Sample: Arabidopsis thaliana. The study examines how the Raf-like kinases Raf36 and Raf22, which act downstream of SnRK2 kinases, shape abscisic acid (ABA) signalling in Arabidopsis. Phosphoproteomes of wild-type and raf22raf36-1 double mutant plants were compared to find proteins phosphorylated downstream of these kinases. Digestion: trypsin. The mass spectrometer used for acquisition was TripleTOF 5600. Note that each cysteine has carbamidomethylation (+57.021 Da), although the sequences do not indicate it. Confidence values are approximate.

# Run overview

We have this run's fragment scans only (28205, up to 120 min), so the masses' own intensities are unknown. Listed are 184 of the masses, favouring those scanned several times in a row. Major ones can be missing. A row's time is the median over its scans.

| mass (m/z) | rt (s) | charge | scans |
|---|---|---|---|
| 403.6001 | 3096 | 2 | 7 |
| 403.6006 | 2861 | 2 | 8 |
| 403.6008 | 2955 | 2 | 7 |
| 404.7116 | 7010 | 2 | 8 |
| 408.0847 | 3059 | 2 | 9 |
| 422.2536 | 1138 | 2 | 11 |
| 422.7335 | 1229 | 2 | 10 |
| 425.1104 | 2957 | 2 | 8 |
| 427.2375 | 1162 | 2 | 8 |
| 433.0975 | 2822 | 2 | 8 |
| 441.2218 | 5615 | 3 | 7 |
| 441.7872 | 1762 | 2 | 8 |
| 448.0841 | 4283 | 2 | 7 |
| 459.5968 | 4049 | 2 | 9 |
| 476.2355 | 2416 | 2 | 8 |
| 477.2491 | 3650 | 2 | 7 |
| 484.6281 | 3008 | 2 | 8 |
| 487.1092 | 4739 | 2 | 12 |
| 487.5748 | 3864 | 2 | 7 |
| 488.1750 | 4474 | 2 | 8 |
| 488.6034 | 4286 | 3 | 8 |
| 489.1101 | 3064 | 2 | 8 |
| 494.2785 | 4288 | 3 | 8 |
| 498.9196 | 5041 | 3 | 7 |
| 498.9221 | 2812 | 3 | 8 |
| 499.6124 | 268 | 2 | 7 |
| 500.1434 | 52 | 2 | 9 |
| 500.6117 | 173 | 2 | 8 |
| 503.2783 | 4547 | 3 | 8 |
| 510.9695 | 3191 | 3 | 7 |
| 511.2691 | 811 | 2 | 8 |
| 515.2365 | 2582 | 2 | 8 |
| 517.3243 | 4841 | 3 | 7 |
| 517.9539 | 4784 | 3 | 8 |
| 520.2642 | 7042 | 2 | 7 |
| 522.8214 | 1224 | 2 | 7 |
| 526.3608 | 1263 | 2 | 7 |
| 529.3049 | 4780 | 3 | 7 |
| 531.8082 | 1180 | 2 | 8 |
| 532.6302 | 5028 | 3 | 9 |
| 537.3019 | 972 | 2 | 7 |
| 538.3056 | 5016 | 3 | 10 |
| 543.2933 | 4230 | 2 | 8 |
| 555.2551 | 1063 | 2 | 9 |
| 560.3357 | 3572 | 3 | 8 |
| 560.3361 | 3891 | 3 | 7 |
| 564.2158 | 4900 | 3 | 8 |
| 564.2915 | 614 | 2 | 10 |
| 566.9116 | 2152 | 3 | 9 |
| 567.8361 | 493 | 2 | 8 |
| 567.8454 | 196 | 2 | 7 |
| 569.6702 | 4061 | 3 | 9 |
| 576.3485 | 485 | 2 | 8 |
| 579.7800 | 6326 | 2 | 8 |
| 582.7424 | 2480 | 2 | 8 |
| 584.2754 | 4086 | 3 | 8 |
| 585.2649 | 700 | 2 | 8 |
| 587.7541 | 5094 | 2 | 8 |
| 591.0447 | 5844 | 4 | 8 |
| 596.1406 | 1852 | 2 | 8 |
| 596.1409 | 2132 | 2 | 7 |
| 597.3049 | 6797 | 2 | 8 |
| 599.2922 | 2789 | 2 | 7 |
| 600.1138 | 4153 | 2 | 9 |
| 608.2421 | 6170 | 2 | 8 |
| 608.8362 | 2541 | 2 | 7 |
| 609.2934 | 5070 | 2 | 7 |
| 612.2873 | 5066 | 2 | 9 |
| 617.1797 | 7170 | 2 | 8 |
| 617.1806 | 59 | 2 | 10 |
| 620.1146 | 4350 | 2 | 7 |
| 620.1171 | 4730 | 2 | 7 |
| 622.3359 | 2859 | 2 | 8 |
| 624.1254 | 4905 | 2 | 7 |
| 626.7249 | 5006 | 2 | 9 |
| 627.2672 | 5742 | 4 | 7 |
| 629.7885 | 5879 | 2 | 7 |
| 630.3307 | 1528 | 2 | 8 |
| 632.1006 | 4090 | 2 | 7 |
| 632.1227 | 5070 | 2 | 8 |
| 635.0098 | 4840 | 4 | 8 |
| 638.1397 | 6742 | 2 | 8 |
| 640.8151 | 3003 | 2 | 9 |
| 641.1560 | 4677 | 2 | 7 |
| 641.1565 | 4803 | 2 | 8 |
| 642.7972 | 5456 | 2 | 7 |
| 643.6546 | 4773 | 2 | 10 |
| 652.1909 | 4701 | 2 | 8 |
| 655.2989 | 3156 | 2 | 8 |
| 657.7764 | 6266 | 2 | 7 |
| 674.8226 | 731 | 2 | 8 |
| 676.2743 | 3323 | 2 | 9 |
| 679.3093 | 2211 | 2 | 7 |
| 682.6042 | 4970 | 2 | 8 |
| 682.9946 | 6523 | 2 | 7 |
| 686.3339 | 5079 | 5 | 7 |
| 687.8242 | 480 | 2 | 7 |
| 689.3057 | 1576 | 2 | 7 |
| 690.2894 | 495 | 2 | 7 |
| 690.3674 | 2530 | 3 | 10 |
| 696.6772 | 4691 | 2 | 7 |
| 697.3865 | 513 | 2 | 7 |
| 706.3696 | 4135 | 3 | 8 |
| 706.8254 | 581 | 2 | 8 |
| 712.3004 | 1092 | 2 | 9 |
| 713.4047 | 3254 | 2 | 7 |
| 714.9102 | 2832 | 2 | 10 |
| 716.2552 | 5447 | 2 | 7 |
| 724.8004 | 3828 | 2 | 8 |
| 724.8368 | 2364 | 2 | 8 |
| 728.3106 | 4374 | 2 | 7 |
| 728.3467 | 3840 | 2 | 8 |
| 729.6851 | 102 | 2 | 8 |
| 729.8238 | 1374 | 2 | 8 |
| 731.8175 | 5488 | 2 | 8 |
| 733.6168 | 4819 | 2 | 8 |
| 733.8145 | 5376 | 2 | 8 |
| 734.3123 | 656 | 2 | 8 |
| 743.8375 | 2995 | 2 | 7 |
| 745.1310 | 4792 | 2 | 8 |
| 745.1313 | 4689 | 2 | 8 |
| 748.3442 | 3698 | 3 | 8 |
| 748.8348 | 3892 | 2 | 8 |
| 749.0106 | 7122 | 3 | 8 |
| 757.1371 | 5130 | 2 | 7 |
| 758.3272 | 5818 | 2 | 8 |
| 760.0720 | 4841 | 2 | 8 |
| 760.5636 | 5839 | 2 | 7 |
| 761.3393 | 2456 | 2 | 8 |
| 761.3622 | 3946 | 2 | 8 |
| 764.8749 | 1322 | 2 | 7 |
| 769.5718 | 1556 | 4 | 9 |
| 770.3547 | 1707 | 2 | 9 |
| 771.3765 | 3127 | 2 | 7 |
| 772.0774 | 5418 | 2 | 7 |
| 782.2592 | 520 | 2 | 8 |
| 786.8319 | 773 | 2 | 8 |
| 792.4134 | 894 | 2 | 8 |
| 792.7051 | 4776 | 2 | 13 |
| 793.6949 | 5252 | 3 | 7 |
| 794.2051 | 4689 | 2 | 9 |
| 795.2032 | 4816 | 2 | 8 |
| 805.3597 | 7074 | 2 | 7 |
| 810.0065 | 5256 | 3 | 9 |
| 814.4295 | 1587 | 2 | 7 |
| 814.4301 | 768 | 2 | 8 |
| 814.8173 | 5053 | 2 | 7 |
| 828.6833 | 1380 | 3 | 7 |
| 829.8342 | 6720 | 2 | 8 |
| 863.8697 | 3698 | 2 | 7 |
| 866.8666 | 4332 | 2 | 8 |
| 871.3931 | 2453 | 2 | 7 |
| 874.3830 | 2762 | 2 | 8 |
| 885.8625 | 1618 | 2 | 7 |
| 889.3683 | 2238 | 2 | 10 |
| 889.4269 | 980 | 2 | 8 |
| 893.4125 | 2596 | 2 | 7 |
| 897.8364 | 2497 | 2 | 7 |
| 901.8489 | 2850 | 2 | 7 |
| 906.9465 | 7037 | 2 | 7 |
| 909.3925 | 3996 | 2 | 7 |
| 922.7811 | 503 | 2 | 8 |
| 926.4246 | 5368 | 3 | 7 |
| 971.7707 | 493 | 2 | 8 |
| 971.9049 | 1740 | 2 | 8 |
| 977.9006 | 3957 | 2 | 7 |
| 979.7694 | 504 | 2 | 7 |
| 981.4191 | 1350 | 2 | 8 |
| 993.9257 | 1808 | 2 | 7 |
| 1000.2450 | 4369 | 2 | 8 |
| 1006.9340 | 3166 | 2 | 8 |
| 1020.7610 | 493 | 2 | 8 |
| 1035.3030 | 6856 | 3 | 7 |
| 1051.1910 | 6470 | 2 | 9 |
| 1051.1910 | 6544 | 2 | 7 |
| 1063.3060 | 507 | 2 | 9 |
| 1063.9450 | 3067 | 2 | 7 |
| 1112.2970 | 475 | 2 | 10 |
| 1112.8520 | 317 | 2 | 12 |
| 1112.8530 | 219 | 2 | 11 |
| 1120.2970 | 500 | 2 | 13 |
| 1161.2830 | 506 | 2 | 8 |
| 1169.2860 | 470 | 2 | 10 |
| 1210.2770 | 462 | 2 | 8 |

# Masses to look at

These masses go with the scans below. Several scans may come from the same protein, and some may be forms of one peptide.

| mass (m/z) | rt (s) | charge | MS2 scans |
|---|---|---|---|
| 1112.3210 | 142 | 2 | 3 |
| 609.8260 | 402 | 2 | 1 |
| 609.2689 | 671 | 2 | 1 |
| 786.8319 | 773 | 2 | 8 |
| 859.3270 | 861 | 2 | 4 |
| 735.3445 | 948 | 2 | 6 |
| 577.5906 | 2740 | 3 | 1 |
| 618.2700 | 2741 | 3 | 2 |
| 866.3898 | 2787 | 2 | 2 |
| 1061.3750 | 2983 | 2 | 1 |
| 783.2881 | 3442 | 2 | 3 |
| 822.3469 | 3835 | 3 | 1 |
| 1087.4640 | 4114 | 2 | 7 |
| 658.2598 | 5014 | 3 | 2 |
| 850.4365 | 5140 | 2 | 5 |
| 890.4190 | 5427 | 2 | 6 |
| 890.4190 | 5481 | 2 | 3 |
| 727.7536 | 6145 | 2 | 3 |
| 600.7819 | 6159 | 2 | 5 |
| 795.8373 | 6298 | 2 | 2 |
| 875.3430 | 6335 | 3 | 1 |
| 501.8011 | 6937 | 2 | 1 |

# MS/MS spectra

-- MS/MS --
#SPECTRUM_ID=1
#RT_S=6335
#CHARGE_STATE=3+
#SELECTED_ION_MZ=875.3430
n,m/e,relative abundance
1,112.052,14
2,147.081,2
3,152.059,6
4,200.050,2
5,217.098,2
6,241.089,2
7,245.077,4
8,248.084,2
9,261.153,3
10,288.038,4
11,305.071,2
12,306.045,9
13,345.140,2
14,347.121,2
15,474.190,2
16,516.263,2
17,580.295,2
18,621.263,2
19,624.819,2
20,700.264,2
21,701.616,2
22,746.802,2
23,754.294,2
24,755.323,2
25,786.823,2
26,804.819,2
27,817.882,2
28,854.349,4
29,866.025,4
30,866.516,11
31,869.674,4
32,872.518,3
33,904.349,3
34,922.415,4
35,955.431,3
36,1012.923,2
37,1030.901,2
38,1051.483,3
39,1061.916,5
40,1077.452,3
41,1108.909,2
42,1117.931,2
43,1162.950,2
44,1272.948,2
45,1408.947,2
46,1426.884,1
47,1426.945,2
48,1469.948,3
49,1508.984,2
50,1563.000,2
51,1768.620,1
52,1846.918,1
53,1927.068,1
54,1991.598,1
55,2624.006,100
Peak labels: precursor 2624.006, y19(2+) 1061.916, b2 245.077, y9 922.415, precursor-NH3(3+) 869.674, y18-H3PO4(2+) 955.431, y20-H3PO4(2+) 1077.452, y3 261.153, y16(2+) 904.349, y10 1051.483, a3 345.140, y14-H3PO4(2+) 755.323, y19-H3PO4(2+) 1012.923, b19(2+) 1108.909, y20-NH3(2+) 1117.931
Peptide call: DEQEDTVAEHS(+79.97)DHEENVTAM(+15.99)GGK
Assignment confidence: 85%
Also possible: anything else [15%]

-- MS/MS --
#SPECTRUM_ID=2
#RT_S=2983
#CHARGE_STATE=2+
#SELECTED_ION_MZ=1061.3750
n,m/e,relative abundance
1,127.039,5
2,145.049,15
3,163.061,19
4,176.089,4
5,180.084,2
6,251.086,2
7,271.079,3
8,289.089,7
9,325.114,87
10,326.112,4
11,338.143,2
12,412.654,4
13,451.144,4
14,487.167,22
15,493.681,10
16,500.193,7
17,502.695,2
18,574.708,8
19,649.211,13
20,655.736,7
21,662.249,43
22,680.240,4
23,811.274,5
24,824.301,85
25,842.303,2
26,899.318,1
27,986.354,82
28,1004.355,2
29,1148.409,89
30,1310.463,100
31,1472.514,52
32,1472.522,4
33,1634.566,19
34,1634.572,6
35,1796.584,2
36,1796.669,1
Peak labels: none
Peptide call: not identified

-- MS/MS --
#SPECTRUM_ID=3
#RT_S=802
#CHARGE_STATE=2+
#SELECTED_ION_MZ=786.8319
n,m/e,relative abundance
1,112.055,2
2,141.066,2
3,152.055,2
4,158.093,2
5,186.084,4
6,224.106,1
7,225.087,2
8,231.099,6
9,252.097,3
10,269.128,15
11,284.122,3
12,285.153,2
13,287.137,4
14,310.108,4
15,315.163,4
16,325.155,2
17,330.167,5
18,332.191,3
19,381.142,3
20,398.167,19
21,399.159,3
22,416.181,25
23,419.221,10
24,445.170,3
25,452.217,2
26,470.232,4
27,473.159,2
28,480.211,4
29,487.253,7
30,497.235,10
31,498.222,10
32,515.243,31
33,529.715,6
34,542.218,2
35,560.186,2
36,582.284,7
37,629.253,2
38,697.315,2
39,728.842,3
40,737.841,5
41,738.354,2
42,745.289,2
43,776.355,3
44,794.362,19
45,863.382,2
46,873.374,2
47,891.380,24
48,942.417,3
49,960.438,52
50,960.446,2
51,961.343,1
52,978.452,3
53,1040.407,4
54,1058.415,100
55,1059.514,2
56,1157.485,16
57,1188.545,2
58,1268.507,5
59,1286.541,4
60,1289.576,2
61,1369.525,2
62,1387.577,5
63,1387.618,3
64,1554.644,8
Peak labels: y9 1058.415, b5 515.243, b4 416.181, y7 794.362, b4-H2O 398.167, y10 1157.485, b3-H2O 269.128, b5-H2O 497.235, b5-NH3 498.222, y4 419.221, y5 582.284, TE internal 231.099, y9(2+) 529.715, TEV internal 330.167, y11-H2O 1268.507, precursor-H3PO4(2+) 737.841, y12 1387.577, y11 1286.541, y9-H2O 1040.407, b2 186.084, b3 287.137, y3-NH3 315.163, y7-H2O 776.355, y3 332.191, y10-H3PO4 1059.514, y9-H3PO4 960.446, b12 1369.525, y12-H3PO4 1289.576, a2 158.093, y6 697.315, y8-H3PO4 863.382, y11-H3PO4 1188.545
Peptide call: NATEVPS(+79.97)PDYSQGK
Assignment confidence: 99%

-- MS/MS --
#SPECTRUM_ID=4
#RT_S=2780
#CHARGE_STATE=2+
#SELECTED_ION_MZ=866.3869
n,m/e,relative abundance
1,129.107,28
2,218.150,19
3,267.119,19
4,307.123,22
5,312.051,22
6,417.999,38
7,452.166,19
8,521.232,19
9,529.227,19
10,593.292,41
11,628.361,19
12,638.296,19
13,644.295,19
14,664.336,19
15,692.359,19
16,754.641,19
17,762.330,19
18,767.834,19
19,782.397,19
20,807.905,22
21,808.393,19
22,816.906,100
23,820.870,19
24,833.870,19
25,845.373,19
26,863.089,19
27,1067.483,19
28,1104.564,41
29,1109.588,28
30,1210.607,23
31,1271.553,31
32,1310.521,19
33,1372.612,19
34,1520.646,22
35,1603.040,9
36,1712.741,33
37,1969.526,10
Peak labels: precursor-H3PO4(2+) 816.906, y5 593.292, y10 1104.564, y11 1271.553, b14-CH4SO 1520.646, y2 218.150, b5-H3PO4 529.227, y6-CH4SO 628.361, y6 692.359, y12 1372.612
Peptide call: DDKTS(+79.97)PDSIVM(+15.99)VEAK selected as M+1
Assignment confidence: 50%
Also possible: anything else [50%]

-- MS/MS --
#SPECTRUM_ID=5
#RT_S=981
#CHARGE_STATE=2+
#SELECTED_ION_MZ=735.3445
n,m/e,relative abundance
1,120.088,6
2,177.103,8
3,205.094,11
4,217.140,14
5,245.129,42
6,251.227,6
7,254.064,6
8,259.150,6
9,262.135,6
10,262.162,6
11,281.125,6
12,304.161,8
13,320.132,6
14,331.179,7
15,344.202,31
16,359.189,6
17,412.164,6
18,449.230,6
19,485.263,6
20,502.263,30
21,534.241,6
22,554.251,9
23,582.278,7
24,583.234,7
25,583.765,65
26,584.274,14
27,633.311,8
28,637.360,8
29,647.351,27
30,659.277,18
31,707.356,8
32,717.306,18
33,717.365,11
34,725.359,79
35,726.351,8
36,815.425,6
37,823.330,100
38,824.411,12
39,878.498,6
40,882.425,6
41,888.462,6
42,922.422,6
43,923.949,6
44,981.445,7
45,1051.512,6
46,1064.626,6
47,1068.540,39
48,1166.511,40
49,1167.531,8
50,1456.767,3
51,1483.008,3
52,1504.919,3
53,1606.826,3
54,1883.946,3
Peak labels: y7 823.330, y7-H3PO4 725.359, y10(2+) 583.765, b11 1166.511, b11-H3PO4 1068.540, y4 502.263, b6 647.351, y8-H3PO4 824.411, b2 205.094, y11(2+) 633.311, a2 177.103, b3 304.161, precursor-H2O(2+) 726.351, y7(2+) 412.164
Peptide call: GFVPFVPGS(+79.97)PTER
Assignment confidence: 98%

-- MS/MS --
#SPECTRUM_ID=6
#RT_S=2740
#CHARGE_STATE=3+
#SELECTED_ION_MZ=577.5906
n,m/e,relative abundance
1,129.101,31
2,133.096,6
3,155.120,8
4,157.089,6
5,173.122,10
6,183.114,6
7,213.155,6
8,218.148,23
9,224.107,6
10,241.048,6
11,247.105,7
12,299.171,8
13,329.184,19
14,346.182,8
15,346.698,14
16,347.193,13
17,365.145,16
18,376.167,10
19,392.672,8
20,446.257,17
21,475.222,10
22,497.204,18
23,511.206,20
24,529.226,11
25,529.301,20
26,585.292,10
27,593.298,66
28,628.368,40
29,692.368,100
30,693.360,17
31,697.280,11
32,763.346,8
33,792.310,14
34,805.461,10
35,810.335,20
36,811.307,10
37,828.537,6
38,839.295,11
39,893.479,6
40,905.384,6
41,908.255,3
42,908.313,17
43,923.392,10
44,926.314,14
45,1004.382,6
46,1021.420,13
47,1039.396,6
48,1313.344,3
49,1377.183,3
Peak labels: y6 692.368, y5 593.298, y6-CH4SO 628.368, y1-H2O 129.101, y2 218.148, y5-CH4SO 529.301, b9-H2O(2+) 511.206, y3-H2O 329.184, b8-H2O 908.313, y4 446.257, b8 926.314, y3 347.193, b5-H3PO4 529.226, b7 839.295, VM(+15.99)VE internal 475.222, y7 805.461, VM(+15.99)V internal 346.182, b9 1039.396
Peptide call: DDKTS(+79.97)PDSIVM(+15.99)VEAK
Assignment confidence: 85%
Also possible: DDKT(+79.97)SPDSIVM(+15.99)VEAK [15%]
The site of the modification is ambiguous.

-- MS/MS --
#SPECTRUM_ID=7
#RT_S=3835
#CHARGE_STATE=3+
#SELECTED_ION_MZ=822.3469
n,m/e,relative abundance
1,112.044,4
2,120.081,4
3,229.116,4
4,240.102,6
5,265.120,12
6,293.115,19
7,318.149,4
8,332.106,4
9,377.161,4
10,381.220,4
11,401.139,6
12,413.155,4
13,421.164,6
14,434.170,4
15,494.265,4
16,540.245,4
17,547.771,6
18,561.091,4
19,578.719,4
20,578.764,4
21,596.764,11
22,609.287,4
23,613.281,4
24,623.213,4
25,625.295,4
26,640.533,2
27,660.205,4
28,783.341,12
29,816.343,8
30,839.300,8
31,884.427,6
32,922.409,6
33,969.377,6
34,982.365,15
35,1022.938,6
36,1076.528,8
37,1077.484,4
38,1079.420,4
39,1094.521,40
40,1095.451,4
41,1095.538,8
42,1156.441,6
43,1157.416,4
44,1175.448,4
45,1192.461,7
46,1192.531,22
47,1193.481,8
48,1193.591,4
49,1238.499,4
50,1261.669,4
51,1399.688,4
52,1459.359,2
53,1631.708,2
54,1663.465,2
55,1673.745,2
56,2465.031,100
Peak labels: precursor 2465.031, y10-H3PO4 1094.521, y10 1192.531, b2 293.115, y8 982.365, y7-H3PO4 783.341, a2 265.120, y10(2+) 596.764, precursor-H2O(3+) 816.343, b7 839.300, b3 421.164, y10-H3PO4(2+) 547.771, y18(2+) 1022.938, b10-H2O 1156.441, y9 1095.451, imm(F) 120.081, DSE internal 332.106, y5-H3PO4 609.287, b10-NH3 1157.416, y11-H3PO4 1193.591
Peptide call: YEQSDSEFSTVPLTSSNS(+79.97)NHR
Assignment confidence: 70%
Also possible: YEQSDSEFSTVPLTSS(+79.97)NSNHR [10%]; YEQSDSEFSTVPLTS(+79.97)SNSNHR [5%]
The site of the modification is ambiguous.

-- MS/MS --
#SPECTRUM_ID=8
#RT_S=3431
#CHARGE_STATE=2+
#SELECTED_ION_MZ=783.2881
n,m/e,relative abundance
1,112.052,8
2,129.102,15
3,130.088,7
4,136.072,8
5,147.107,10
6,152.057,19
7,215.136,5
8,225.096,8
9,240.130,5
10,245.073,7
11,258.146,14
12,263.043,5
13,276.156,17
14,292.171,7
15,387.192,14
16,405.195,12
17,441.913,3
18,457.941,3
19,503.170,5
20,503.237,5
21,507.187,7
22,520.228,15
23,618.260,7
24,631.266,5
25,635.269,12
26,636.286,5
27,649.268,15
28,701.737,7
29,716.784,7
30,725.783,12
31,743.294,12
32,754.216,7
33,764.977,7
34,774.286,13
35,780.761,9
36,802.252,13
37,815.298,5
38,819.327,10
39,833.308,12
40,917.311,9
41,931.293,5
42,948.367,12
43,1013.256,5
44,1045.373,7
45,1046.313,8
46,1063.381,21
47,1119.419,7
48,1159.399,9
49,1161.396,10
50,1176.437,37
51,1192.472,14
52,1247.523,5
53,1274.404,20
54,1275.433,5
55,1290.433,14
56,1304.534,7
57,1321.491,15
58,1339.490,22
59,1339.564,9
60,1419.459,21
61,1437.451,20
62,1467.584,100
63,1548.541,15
Peak labels: y11-H3PO4 1176.437, y12-H3PO4 1339.490, b10-H3PO4 1063.381, b12 1419.459, y12 1437.451, y11 1274.404, y2 276.156, b12-H3PO4 1321.491, y5 649.268, y1-H2O 129.102, y4 520.228, b11 1290.433, y2-H2O 258.146, y3-H2O 387.192, precursor-H2O(2+) 774.286, b9-H3PO4 948.367, y3 405.195, b6 635.269, y7-H3PO4 833.308, b8-H3PO4 819.327, b10 1161.396, b8 917.311, y8 1046.313, y1-NH3 130.088, b2 292.171, b6-NH3 618.260, y10-H3PO4 1119.419, y7 931.293, y5-H2O 631.266
Peptide call: KYGGNDS(+79.97)DEDEEK
Assignment confidence: 99%

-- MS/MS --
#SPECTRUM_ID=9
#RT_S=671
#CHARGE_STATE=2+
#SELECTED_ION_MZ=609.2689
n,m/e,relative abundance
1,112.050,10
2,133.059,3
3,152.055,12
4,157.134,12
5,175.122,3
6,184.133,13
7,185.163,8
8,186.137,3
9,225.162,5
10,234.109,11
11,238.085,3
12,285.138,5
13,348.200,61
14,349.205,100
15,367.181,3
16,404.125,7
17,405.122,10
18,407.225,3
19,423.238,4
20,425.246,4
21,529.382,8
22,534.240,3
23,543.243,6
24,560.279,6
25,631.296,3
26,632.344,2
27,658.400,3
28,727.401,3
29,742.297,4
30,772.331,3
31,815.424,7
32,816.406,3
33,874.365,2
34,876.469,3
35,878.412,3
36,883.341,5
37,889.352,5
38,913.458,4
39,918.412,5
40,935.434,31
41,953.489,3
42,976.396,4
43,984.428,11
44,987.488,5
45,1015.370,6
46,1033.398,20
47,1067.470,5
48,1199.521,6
Peak labels: y9-H3PO4 935.434, y9 1033.398, a2 157.134, b9 984.428, y2 234.109, b8-H3PO4 815.424, b10(2+) 543.243, precursor-H3PO4(2+) 560.279, b10-H3PO4 987.488, b10-H2O 1067.470, y7 889.352, y6 742.297, y8 976.396, y8-H3PO4 878.412, y1 133.059, b10-H2O(2+) 534.240, b6 632.344
Peptide call: ALGSFRS(+79.97)NATN
Assignment confidence: 98%

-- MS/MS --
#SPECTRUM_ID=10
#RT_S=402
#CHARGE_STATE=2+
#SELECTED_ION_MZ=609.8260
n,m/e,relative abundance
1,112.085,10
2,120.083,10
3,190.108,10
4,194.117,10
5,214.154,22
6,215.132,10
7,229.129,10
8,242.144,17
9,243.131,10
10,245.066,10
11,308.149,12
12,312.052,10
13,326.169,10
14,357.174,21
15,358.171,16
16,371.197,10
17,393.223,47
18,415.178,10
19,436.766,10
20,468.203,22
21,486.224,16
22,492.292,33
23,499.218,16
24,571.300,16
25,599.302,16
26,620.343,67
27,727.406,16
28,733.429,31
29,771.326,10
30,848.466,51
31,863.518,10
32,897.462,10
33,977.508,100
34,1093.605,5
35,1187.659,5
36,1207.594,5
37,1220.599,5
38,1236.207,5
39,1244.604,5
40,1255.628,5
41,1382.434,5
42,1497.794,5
Peak labels: y8 977.508, y5 620.343, y7 848.466, y6 733.429, a2 214.154, b4-H2O 468.203, b4 486.224, b5 599.302, b6 727.406, b3 371.197
Peptide call: QLEDLKMVDK
Assignment confidence: 95%

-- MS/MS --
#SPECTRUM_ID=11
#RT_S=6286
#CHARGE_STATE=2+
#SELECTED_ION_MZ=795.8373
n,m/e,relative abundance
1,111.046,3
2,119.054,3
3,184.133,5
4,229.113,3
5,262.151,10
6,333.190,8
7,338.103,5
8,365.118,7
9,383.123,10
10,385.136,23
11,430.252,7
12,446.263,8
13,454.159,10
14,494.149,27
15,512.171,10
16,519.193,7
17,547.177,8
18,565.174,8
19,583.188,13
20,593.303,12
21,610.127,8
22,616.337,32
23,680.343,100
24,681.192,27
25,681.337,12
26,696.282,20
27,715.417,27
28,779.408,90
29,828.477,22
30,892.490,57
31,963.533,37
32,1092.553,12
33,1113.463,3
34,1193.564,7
Peak labels: y6 680.343, y7 779.408, y8 892.490, y9 963.533, y6-CH4SO 616.337, y10 1092.553, y5 593.303, y2 262.151, y3 333.190, b5-H2O 610.127
Peptide call: ESS(+79.97)DEALVSM(+15.99)LASR
Assignment confidence: 55%
Also possible: ES(+79.97)SDEALVSM(+15.99)LASR [45%]
The site of the modification is ambiguous.

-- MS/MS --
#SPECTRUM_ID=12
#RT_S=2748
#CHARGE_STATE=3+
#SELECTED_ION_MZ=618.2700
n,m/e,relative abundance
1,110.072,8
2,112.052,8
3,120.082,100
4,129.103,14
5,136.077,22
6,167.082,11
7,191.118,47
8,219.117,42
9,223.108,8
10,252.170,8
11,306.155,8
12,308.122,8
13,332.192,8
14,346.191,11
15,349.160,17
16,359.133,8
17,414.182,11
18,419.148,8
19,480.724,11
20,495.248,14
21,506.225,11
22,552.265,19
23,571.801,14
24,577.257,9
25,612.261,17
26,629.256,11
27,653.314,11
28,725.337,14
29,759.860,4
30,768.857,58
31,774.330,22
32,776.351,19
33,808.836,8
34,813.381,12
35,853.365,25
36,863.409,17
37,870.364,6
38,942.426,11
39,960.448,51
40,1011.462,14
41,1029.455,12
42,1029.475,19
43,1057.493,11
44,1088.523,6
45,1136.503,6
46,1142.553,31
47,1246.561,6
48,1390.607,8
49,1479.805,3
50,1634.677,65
Peak labels: imm(F) 120.082, y15 1634.677, y15-H3PO4(2+) 768.857, y9 960.448, a2 191.118, b2 219.117, y11-H3PO4 1142.553, y16(2+) 853.365, imm(Y) 136.077, y14(2+) 774.330, y10-H3PO4 1029.475, precursor-H2O(3+) 612.261, y8 863.409, y14-H3PO4(2+) 725.337, y4 495.248, y1-H2O 129.103, y9(2+) 480.724, y12-H3PO4(2+) 653.314, y9-H2O 942.426, imm(H) 110.072, GSY internal 308.122, y3 332.192, y15-H2O(2+) 808.836
Peptide call: FASGSYLS(+79.97)PSSHGYGQK
Assignment confidence: 99%

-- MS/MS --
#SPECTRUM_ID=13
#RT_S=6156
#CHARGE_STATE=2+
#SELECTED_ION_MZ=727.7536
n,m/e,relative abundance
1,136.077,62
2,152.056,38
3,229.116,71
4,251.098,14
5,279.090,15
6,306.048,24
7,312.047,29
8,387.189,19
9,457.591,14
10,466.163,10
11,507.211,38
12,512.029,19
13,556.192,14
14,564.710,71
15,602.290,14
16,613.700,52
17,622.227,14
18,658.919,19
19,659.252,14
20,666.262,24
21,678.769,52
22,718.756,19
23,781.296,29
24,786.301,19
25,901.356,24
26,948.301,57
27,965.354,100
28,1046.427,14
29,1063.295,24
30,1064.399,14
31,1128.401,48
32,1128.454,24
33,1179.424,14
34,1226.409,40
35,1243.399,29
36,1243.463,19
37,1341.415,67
Peak labels: y8-H3PO4 965.354, b2 229.116, y9-H3PO4(2+) 564.710, y10 1341.415, imm(Y) 136.077, y7 948.301, y9(2+) 613.700, precursor-H3PO4(2+) 678.769, y9-H3PO4 1128.401, y9 1226.409, b4 507.211, y6 781.296, y10-H3PO4 1243.463, y3-H2O 387.189, precursor-H2O(2+) 718.756, y10-H3PO4(2+) 622.227
Peptide call: IDYDS(+79.97)DM(+15.99)NEEK
Assignment confidence: 99%

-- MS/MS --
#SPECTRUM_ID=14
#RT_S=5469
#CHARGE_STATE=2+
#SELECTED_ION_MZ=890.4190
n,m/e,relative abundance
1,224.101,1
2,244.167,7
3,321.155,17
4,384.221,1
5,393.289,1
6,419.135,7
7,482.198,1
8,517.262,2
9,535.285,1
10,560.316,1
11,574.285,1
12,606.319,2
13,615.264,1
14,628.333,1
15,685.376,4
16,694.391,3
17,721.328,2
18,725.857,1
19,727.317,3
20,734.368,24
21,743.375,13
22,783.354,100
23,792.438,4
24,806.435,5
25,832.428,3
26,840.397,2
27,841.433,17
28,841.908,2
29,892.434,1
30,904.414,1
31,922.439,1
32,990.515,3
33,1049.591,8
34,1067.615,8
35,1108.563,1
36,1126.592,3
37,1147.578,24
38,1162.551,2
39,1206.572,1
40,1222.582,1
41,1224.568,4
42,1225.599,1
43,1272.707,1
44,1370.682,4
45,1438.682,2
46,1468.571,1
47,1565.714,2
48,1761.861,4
Peak labels: y15(2+) 783.354, y11 1147.578, y15-H3PO4(2+) 734.368, precursor-H3PO4(2+) 841.433, y11-H3PO4 1049.591, PPGS(+79.97) internal 419.135, y2 244.167, y14-H3PO4 1370.682, y7 727.317, y15 1565.714, y8 840.397, y10-NH3(2+) 517.262, b15-H3PO4 1438.682, y4 482.198, b6-H3PO4 535.285, y11(2+) 574.285, b6-H2O 615.264, b9-H2O 922.439, y4-H3PO4 384.221
Peptide call: LTPPGS(+79.97)PPILSASGT(+79.97)PK
Assignment confidence: 75%
Also possible: LTPPGS(+79.97)PPILS(+79.97)ASGTPK [10%]; anything else [15%]
The site of the modification is ambiguous.

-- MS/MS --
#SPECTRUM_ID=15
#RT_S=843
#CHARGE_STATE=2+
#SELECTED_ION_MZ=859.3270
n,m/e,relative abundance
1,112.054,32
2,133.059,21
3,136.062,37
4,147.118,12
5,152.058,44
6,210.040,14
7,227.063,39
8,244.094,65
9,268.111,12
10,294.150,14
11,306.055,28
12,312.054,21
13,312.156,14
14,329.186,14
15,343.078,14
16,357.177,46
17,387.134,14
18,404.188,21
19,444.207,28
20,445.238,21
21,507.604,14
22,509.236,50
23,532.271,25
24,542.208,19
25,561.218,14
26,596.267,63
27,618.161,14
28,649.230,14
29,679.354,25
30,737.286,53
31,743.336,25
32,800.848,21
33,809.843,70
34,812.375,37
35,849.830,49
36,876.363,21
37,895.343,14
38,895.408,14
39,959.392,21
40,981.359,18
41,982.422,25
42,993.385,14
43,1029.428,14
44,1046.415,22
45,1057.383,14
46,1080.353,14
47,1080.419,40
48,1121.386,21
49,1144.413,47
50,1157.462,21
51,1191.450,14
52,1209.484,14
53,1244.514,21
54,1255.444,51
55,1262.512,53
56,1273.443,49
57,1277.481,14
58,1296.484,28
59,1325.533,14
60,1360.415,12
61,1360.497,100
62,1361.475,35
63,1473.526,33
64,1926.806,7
Peak labels: y10 1360.497, precursor-H3PO4(2+) 809.843, b2 244.094, y11(2+) 737.286, y10-H3PO4 1262.512, y9-H2O 1255.444, precursor-H2O(2+) 849.830, y9 1273.443, b3 357.177, b2-NH3 227.063, b4 444.207, b9 1157.462, b10 1244.514, a3 329.186
Peptide call: NEISY(+79.97)GQRESMS(+79.97)R selected as M+1
Assignment confidence: 25%
Also possible: NEISYGQRES(+79.97)MS(+79.97)R selected as M+1 [10%]; NEISY(+79.97)GQRES(+79.97)MSR selected as M+1 [5%]; anything else [60%]
The site of the modification is ambiguous.

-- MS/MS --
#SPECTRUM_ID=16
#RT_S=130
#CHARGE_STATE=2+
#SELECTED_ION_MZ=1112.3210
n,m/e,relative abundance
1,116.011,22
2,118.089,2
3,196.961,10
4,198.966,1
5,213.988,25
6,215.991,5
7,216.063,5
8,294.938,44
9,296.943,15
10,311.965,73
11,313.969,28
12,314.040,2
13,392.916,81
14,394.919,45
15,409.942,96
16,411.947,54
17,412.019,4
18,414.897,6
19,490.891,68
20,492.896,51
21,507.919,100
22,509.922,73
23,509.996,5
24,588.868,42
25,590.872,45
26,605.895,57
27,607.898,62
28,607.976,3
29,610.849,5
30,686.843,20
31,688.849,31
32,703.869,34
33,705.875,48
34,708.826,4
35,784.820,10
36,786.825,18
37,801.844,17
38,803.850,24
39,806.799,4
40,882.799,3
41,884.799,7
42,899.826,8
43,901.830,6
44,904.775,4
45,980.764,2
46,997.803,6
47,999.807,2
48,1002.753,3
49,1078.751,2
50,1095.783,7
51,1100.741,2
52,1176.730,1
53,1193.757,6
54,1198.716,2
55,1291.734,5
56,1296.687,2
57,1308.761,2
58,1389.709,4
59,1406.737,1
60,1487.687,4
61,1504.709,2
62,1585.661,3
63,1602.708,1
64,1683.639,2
Peak labels: none
Peptide call: unassigned

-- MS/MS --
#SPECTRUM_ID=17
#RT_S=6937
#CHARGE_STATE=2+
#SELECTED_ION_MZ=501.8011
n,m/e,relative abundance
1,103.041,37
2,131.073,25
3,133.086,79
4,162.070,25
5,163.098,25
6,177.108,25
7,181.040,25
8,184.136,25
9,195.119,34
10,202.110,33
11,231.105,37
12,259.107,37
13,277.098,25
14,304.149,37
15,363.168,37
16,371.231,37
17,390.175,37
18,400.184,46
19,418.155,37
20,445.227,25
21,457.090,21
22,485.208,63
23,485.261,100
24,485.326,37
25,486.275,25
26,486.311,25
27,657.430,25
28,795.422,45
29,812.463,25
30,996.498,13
Peak labels: none
Peptide call: no reliable match

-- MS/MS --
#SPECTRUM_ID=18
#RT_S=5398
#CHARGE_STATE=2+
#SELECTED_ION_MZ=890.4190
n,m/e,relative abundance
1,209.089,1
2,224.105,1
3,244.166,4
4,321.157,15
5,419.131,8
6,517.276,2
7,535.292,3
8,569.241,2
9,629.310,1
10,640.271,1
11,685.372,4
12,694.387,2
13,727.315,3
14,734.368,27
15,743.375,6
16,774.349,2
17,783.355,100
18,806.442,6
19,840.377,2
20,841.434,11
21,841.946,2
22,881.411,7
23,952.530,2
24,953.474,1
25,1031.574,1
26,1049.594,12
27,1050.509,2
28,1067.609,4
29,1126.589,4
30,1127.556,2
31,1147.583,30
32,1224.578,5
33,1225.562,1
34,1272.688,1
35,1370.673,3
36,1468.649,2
Peak labels: y15(2+) 783.355, y11 1147.583, y15-H3PO4(2+) 734.368, y11-H3PO4 1049.594, precursor-H3PO4(2+) 841.434, PPGS(+79.97) internal 419.131, precursor-H2O(2+) 881.411, y2 244.166, b6-H3PO4 535.292, y7 727.315, y14-H3PO4 1370.673, y14 1468.649, y8 840.377, y10 1050.509, y15-H2O(2+) 774.349, y10-H3PO4 952.530, y5 569.241, y6 640.271, y9 953.474
Peptide call: LTPPGS(+79.97)PPILSASGT(+79.97)PK
Assignment confidence: 75%
Also possible: LTPPGS(+79.97)PPILSAS(+79.97)GTPK [25%]
The site of the modification is ambiguous.

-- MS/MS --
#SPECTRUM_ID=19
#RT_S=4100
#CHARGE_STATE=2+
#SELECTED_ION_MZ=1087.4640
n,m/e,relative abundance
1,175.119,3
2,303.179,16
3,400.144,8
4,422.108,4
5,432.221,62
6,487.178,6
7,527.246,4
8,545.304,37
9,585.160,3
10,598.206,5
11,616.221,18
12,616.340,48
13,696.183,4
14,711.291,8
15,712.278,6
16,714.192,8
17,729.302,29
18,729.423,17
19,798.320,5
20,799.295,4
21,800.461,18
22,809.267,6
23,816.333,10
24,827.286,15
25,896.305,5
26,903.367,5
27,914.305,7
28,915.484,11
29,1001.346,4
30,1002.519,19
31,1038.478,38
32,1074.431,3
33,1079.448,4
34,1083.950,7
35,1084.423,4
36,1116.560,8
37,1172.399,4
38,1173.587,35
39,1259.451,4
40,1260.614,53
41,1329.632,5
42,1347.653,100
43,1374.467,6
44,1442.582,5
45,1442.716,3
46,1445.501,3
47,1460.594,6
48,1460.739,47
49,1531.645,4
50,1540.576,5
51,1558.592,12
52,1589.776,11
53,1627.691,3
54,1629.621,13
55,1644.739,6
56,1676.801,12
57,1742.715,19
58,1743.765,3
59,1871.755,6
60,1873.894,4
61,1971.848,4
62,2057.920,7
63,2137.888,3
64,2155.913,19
Peak labels: y13 1347.653, y3 432.221, y12 1260.614, y5 616.340, y14 1460.739, precursor-H3PO4(2+) 1038.478, y4 545.304, y11 1173.587, b7-H3PO4 729.302, y9 1002.519, b17 1742.715, y7 800.461, b6-H3PO4 616.221, y6 729.423, y2 303.179, b7 827.286, b16 1629.621, y16 1676.801, b15 1558.592, y15 1589.776, y8 915.484, b8-H3PO4 816.333, b6 714.192, y10 1116.560, b4-H3PO4 400.144, b8 914.305, b13 1374.467, b17-H3PO4 1644.739, b18 1871.755, b7-H2O 809.267, b15-H3PO4 1460.594, b5-H3PO4 487.178, b8-H2O 896.305, b15-H2O 1540.576, y13-H2O 1329.632, b9-H3PO4 903.367, b6-H2O 696.183, b9 1001.346, b11 1172.399, b12 1259.451, y18-H3PO4 1873.894, b16-H3PO4 1531.645, y18 1971.848, b11-H3PO4 1074.431, b14 1445.501, b5 585.160, y14-H2O 1442.716, y1 175.119
Peptide call: SDS(+79.97)QSELSSGNSDALAIEQR
Assignment confidence: 75%
Also possible: S(+79.97)DSQSELSSGNSDALAIEQR [20%]
The site of the modification is ambiguous.

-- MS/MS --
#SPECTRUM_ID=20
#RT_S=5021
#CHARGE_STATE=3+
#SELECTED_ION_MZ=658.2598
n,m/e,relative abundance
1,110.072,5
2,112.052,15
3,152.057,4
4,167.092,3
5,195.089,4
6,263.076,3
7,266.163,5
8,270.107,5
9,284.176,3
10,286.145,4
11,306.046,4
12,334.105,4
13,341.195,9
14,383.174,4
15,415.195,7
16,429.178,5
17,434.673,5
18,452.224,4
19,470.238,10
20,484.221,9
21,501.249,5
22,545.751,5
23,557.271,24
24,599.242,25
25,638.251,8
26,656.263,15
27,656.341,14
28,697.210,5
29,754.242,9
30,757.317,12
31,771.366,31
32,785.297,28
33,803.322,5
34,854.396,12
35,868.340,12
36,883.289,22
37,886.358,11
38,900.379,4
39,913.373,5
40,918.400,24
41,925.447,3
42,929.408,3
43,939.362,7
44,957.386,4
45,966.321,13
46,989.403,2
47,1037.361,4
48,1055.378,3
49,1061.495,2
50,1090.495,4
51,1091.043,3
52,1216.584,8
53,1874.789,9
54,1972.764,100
Peak labels: precursor 1972.764, y7 771.366, b7-H3PO4 785.297, b5-H3PO4 599.242, y8 918.400, y5 557.271, b7 883.289, b6-H3PO4 656.263, y6 656.341, b8-H2O 966.321, b8-H3PO4 886.358, y4 470.238, b6 754.242, y3 341.195, b4-H3PO4 484.221, b3 415.195, y10(2+) 545.751, imm(H) 110.072, y2-H2O 266.163, b5 697.210, y10 1090.495, GH internal 195.089, y4-H2O 452.224, y8-H2O 900.379, b9-H2O 1037.361, b9-H3PO4 957.386, b9 1055.378, GH-CO internal 167.092, y2 284.176, y9-CH4SO 925.447
Peptide call: REES(+79.97)DGETAM(+15.99)DVSEGHK
Assignment confidence: 99%

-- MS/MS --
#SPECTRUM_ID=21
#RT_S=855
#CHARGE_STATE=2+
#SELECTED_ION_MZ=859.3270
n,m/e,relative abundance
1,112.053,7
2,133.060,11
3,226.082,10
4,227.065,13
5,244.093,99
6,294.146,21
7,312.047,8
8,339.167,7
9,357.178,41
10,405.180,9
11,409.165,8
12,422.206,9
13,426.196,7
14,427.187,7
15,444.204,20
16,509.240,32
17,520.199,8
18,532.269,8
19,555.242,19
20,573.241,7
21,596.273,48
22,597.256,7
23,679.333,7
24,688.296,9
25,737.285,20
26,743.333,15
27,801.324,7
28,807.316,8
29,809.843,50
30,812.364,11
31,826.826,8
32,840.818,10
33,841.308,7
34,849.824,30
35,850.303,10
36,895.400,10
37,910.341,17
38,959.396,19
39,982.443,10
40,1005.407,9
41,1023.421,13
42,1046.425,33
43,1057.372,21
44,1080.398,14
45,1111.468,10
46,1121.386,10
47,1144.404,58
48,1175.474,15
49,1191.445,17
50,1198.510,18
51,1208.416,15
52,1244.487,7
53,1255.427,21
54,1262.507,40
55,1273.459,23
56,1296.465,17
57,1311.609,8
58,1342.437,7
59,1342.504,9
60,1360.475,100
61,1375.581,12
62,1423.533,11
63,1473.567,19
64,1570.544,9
Peak labels: y10 1360.475, b2 244.093, precursor-H3PO4(2+) 809.843, b3 357.178, y10-H3PO4 1262.507, precursor-H2O(2+) 849.824, y9 1273.459, y9-H2O 1255.427, y11(2+) 737.285, b4 444.204, y11 1473.567, y9-H3PO4 1175.474, b2-NH3 227.065, y11-H3PO4 1375.581, precursor-NH3(2+) 850.303, b2-H2O 226.082, y11-H3PO4(2+) 688.296, b4-H2O 426.196, b4-NH3 427.187, b10 1244.487, b3-H2O 339.167
Peptide call: NEISYGQRES(+79.97)MS(+79.97)R selected as M+1
Assignment confidence: 45%
Also possible: NEISY(+79.97)GQRESMS(+79.97)R selected as M+1 [10%]; anything else [45%]
The site of the modification is ambiguous.

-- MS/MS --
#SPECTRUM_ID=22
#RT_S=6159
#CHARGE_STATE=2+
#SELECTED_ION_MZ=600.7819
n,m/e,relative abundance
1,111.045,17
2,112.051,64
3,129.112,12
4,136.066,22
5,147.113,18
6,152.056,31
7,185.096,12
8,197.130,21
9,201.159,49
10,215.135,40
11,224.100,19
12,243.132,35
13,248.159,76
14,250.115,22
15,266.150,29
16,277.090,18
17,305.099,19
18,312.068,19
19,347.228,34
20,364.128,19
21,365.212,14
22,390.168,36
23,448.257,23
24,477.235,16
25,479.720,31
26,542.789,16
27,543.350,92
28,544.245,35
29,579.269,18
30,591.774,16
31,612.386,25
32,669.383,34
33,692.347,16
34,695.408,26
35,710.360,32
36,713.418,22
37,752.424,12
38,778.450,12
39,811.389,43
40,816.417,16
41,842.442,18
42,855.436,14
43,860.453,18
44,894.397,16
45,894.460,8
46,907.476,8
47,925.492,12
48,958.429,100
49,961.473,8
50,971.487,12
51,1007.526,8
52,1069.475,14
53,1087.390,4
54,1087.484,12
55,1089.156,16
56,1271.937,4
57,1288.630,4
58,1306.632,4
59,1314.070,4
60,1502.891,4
Peak labels: y8 958.429, y5 543.350, y2 248.159, y7 811.389, a2 215.135, b3 390.168, b2 243.132, y9(2+) 544.245, y3 347.228, y8(2+) 479.720, y7-H3PO4 713.418, PV internal 197.130, S(+79.97)PV internal 364.128, y1 147.113, y8-H3PO4 860.453, precursor-H2O(2+) 591.774, y6-H2O 692.347, b8-H3PO4 855.436, y9-H2O 1069.475, y9 1087.484
Peptide call: IEM(+15.99)TS(+79.97)PVVTK
Assignment confidence: 95%

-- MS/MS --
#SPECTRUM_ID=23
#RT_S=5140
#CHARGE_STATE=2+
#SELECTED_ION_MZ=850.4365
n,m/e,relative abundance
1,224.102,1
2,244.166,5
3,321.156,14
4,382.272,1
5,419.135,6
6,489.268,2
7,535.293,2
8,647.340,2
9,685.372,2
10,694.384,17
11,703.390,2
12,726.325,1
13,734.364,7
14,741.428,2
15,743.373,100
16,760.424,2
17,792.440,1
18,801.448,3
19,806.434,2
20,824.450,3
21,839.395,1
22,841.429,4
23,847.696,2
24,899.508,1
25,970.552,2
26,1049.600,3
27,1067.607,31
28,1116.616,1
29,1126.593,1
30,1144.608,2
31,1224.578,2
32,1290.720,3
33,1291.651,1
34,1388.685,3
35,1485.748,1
Peak labels: y15(2+) 743.373, y11 1067.607, y15-H3PO4(2+) 694.384, y15-H2O(2+) 734.364, PPGS(+79.97) internal 419.135, y2 244.166, precursor-H2O(2+) 841.429, y14 1388.685, y11-H2O 1049.600, precursor-H3PO4(2+) 801.448, y14-H3PO4 1290.720, y7 647.340, y5 489.268, y10 970.552, b6-H3PO4 535.293, y8 760.424, y15 1485.748, y13 1291.651
Peptide call: LTPPGS(+79.97)PPILSASGTPK
Assignment confidence: 99%

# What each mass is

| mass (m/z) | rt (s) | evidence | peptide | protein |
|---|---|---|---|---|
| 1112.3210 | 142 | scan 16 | not assigned | - |
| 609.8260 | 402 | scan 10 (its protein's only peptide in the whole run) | QLEDLKMVDK | CCHC-type domain-containing protein (Q9LJD1) (rests on one peptide) |
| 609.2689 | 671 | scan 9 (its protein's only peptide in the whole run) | ALGSFRS(+79.97)NATN | PIP2-7 (rests on one peptide) |
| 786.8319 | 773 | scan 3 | NATEVPS(+79.97)PDYSQGK | ATEH1 |
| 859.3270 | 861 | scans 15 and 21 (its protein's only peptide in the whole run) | NEISYGQRES(+79.97)MS(+79.97)R selected as M+1 (only a guess) | FIPS5, if the peptide is right (rests on one peptide) |
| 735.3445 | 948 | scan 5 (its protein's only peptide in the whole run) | GFVPFVPGS(+79.97)PTER | NHX1 (or a close relative) (rests on one peptide) |
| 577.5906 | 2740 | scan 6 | DDKTS(+79.97)PDSIVM(+15.99)VEAK (site uncertain) | Similarity to heat shock protein (Q9FND5) |
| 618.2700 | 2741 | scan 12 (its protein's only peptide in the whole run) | FASGSYLS(+79.97)PSSHGYGQK | RSA1 (rests on one peptide) |
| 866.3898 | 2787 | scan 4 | DDKTS(+79.97)PDSIVM(+15.99)VEAK selected as M+1 (uncertain) | Similarity to heat shock protein (Q9FND5), if the peptide is right |
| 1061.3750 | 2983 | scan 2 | not assigned | - |
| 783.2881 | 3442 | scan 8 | KYGGNDS(+79.97)DEDEEK | At5g39570 |
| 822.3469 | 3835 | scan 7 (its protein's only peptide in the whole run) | YEQSDSEFSTVPLTSSNS(+79.97)NHR (site uncertain) | GC4 (rests on one peptide) |
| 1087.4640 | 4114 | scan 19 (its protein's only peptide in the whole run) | SDS(+79.97)QSELSSGNSDALAIEQR (site uncertain) | BIG3 (rests on one peptide) |
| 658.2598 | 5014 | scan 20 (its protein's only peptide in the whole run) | REES(+79.97)DGETAM(+15.99)DVSEGHK | PRP40A (rests on one peptide) |
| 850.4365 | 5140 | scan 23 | LTPPGS(+79.97)PPILSASGTPK | At4g15545 |
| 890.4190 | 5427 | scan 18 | LTPPGS(+79.97)PPILSASGT(+79.97)PK (site uncertain) | At4g15545 |
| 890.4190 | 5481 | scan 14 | LTPPGS(+79.97)PPILSASGT(+79.97)PK (site uncertain) | At4g15545 |
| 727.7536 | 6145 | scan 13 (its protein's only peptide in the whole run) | IDYDS(+79.97)DM(+15.99)NEEK | Putative rRNA methyltransferase (A0A7G2F2G4) (rests on one peptide) |
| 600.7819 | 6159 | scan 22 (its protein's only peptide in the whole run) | IEM(+15.99)TS(+79.97)PVVTK | SOUL-1 (rests on one peptide) |
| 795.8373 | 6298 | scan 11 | ESS(+79.97)DEALVSM(+15.99)LASR (site uncertain) | Similarity to heat shock protein (Q9FND5) |
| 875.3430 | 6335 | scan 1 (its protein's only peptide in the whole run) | DEQEDTVAEHS(+79.97)DHEENVTAM(+15.99)GGK | APUM24 (rests on one peptide) |
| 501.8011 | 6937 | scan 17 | not assigned | - |

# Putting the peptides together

- Scans 6 and 11: 2 peptides of Similarity to heat shock protein (Q9FND5). These scans cover residues 1918-1931 and 2848-2862 of its 2910 residues. Scan 4 may belong here too.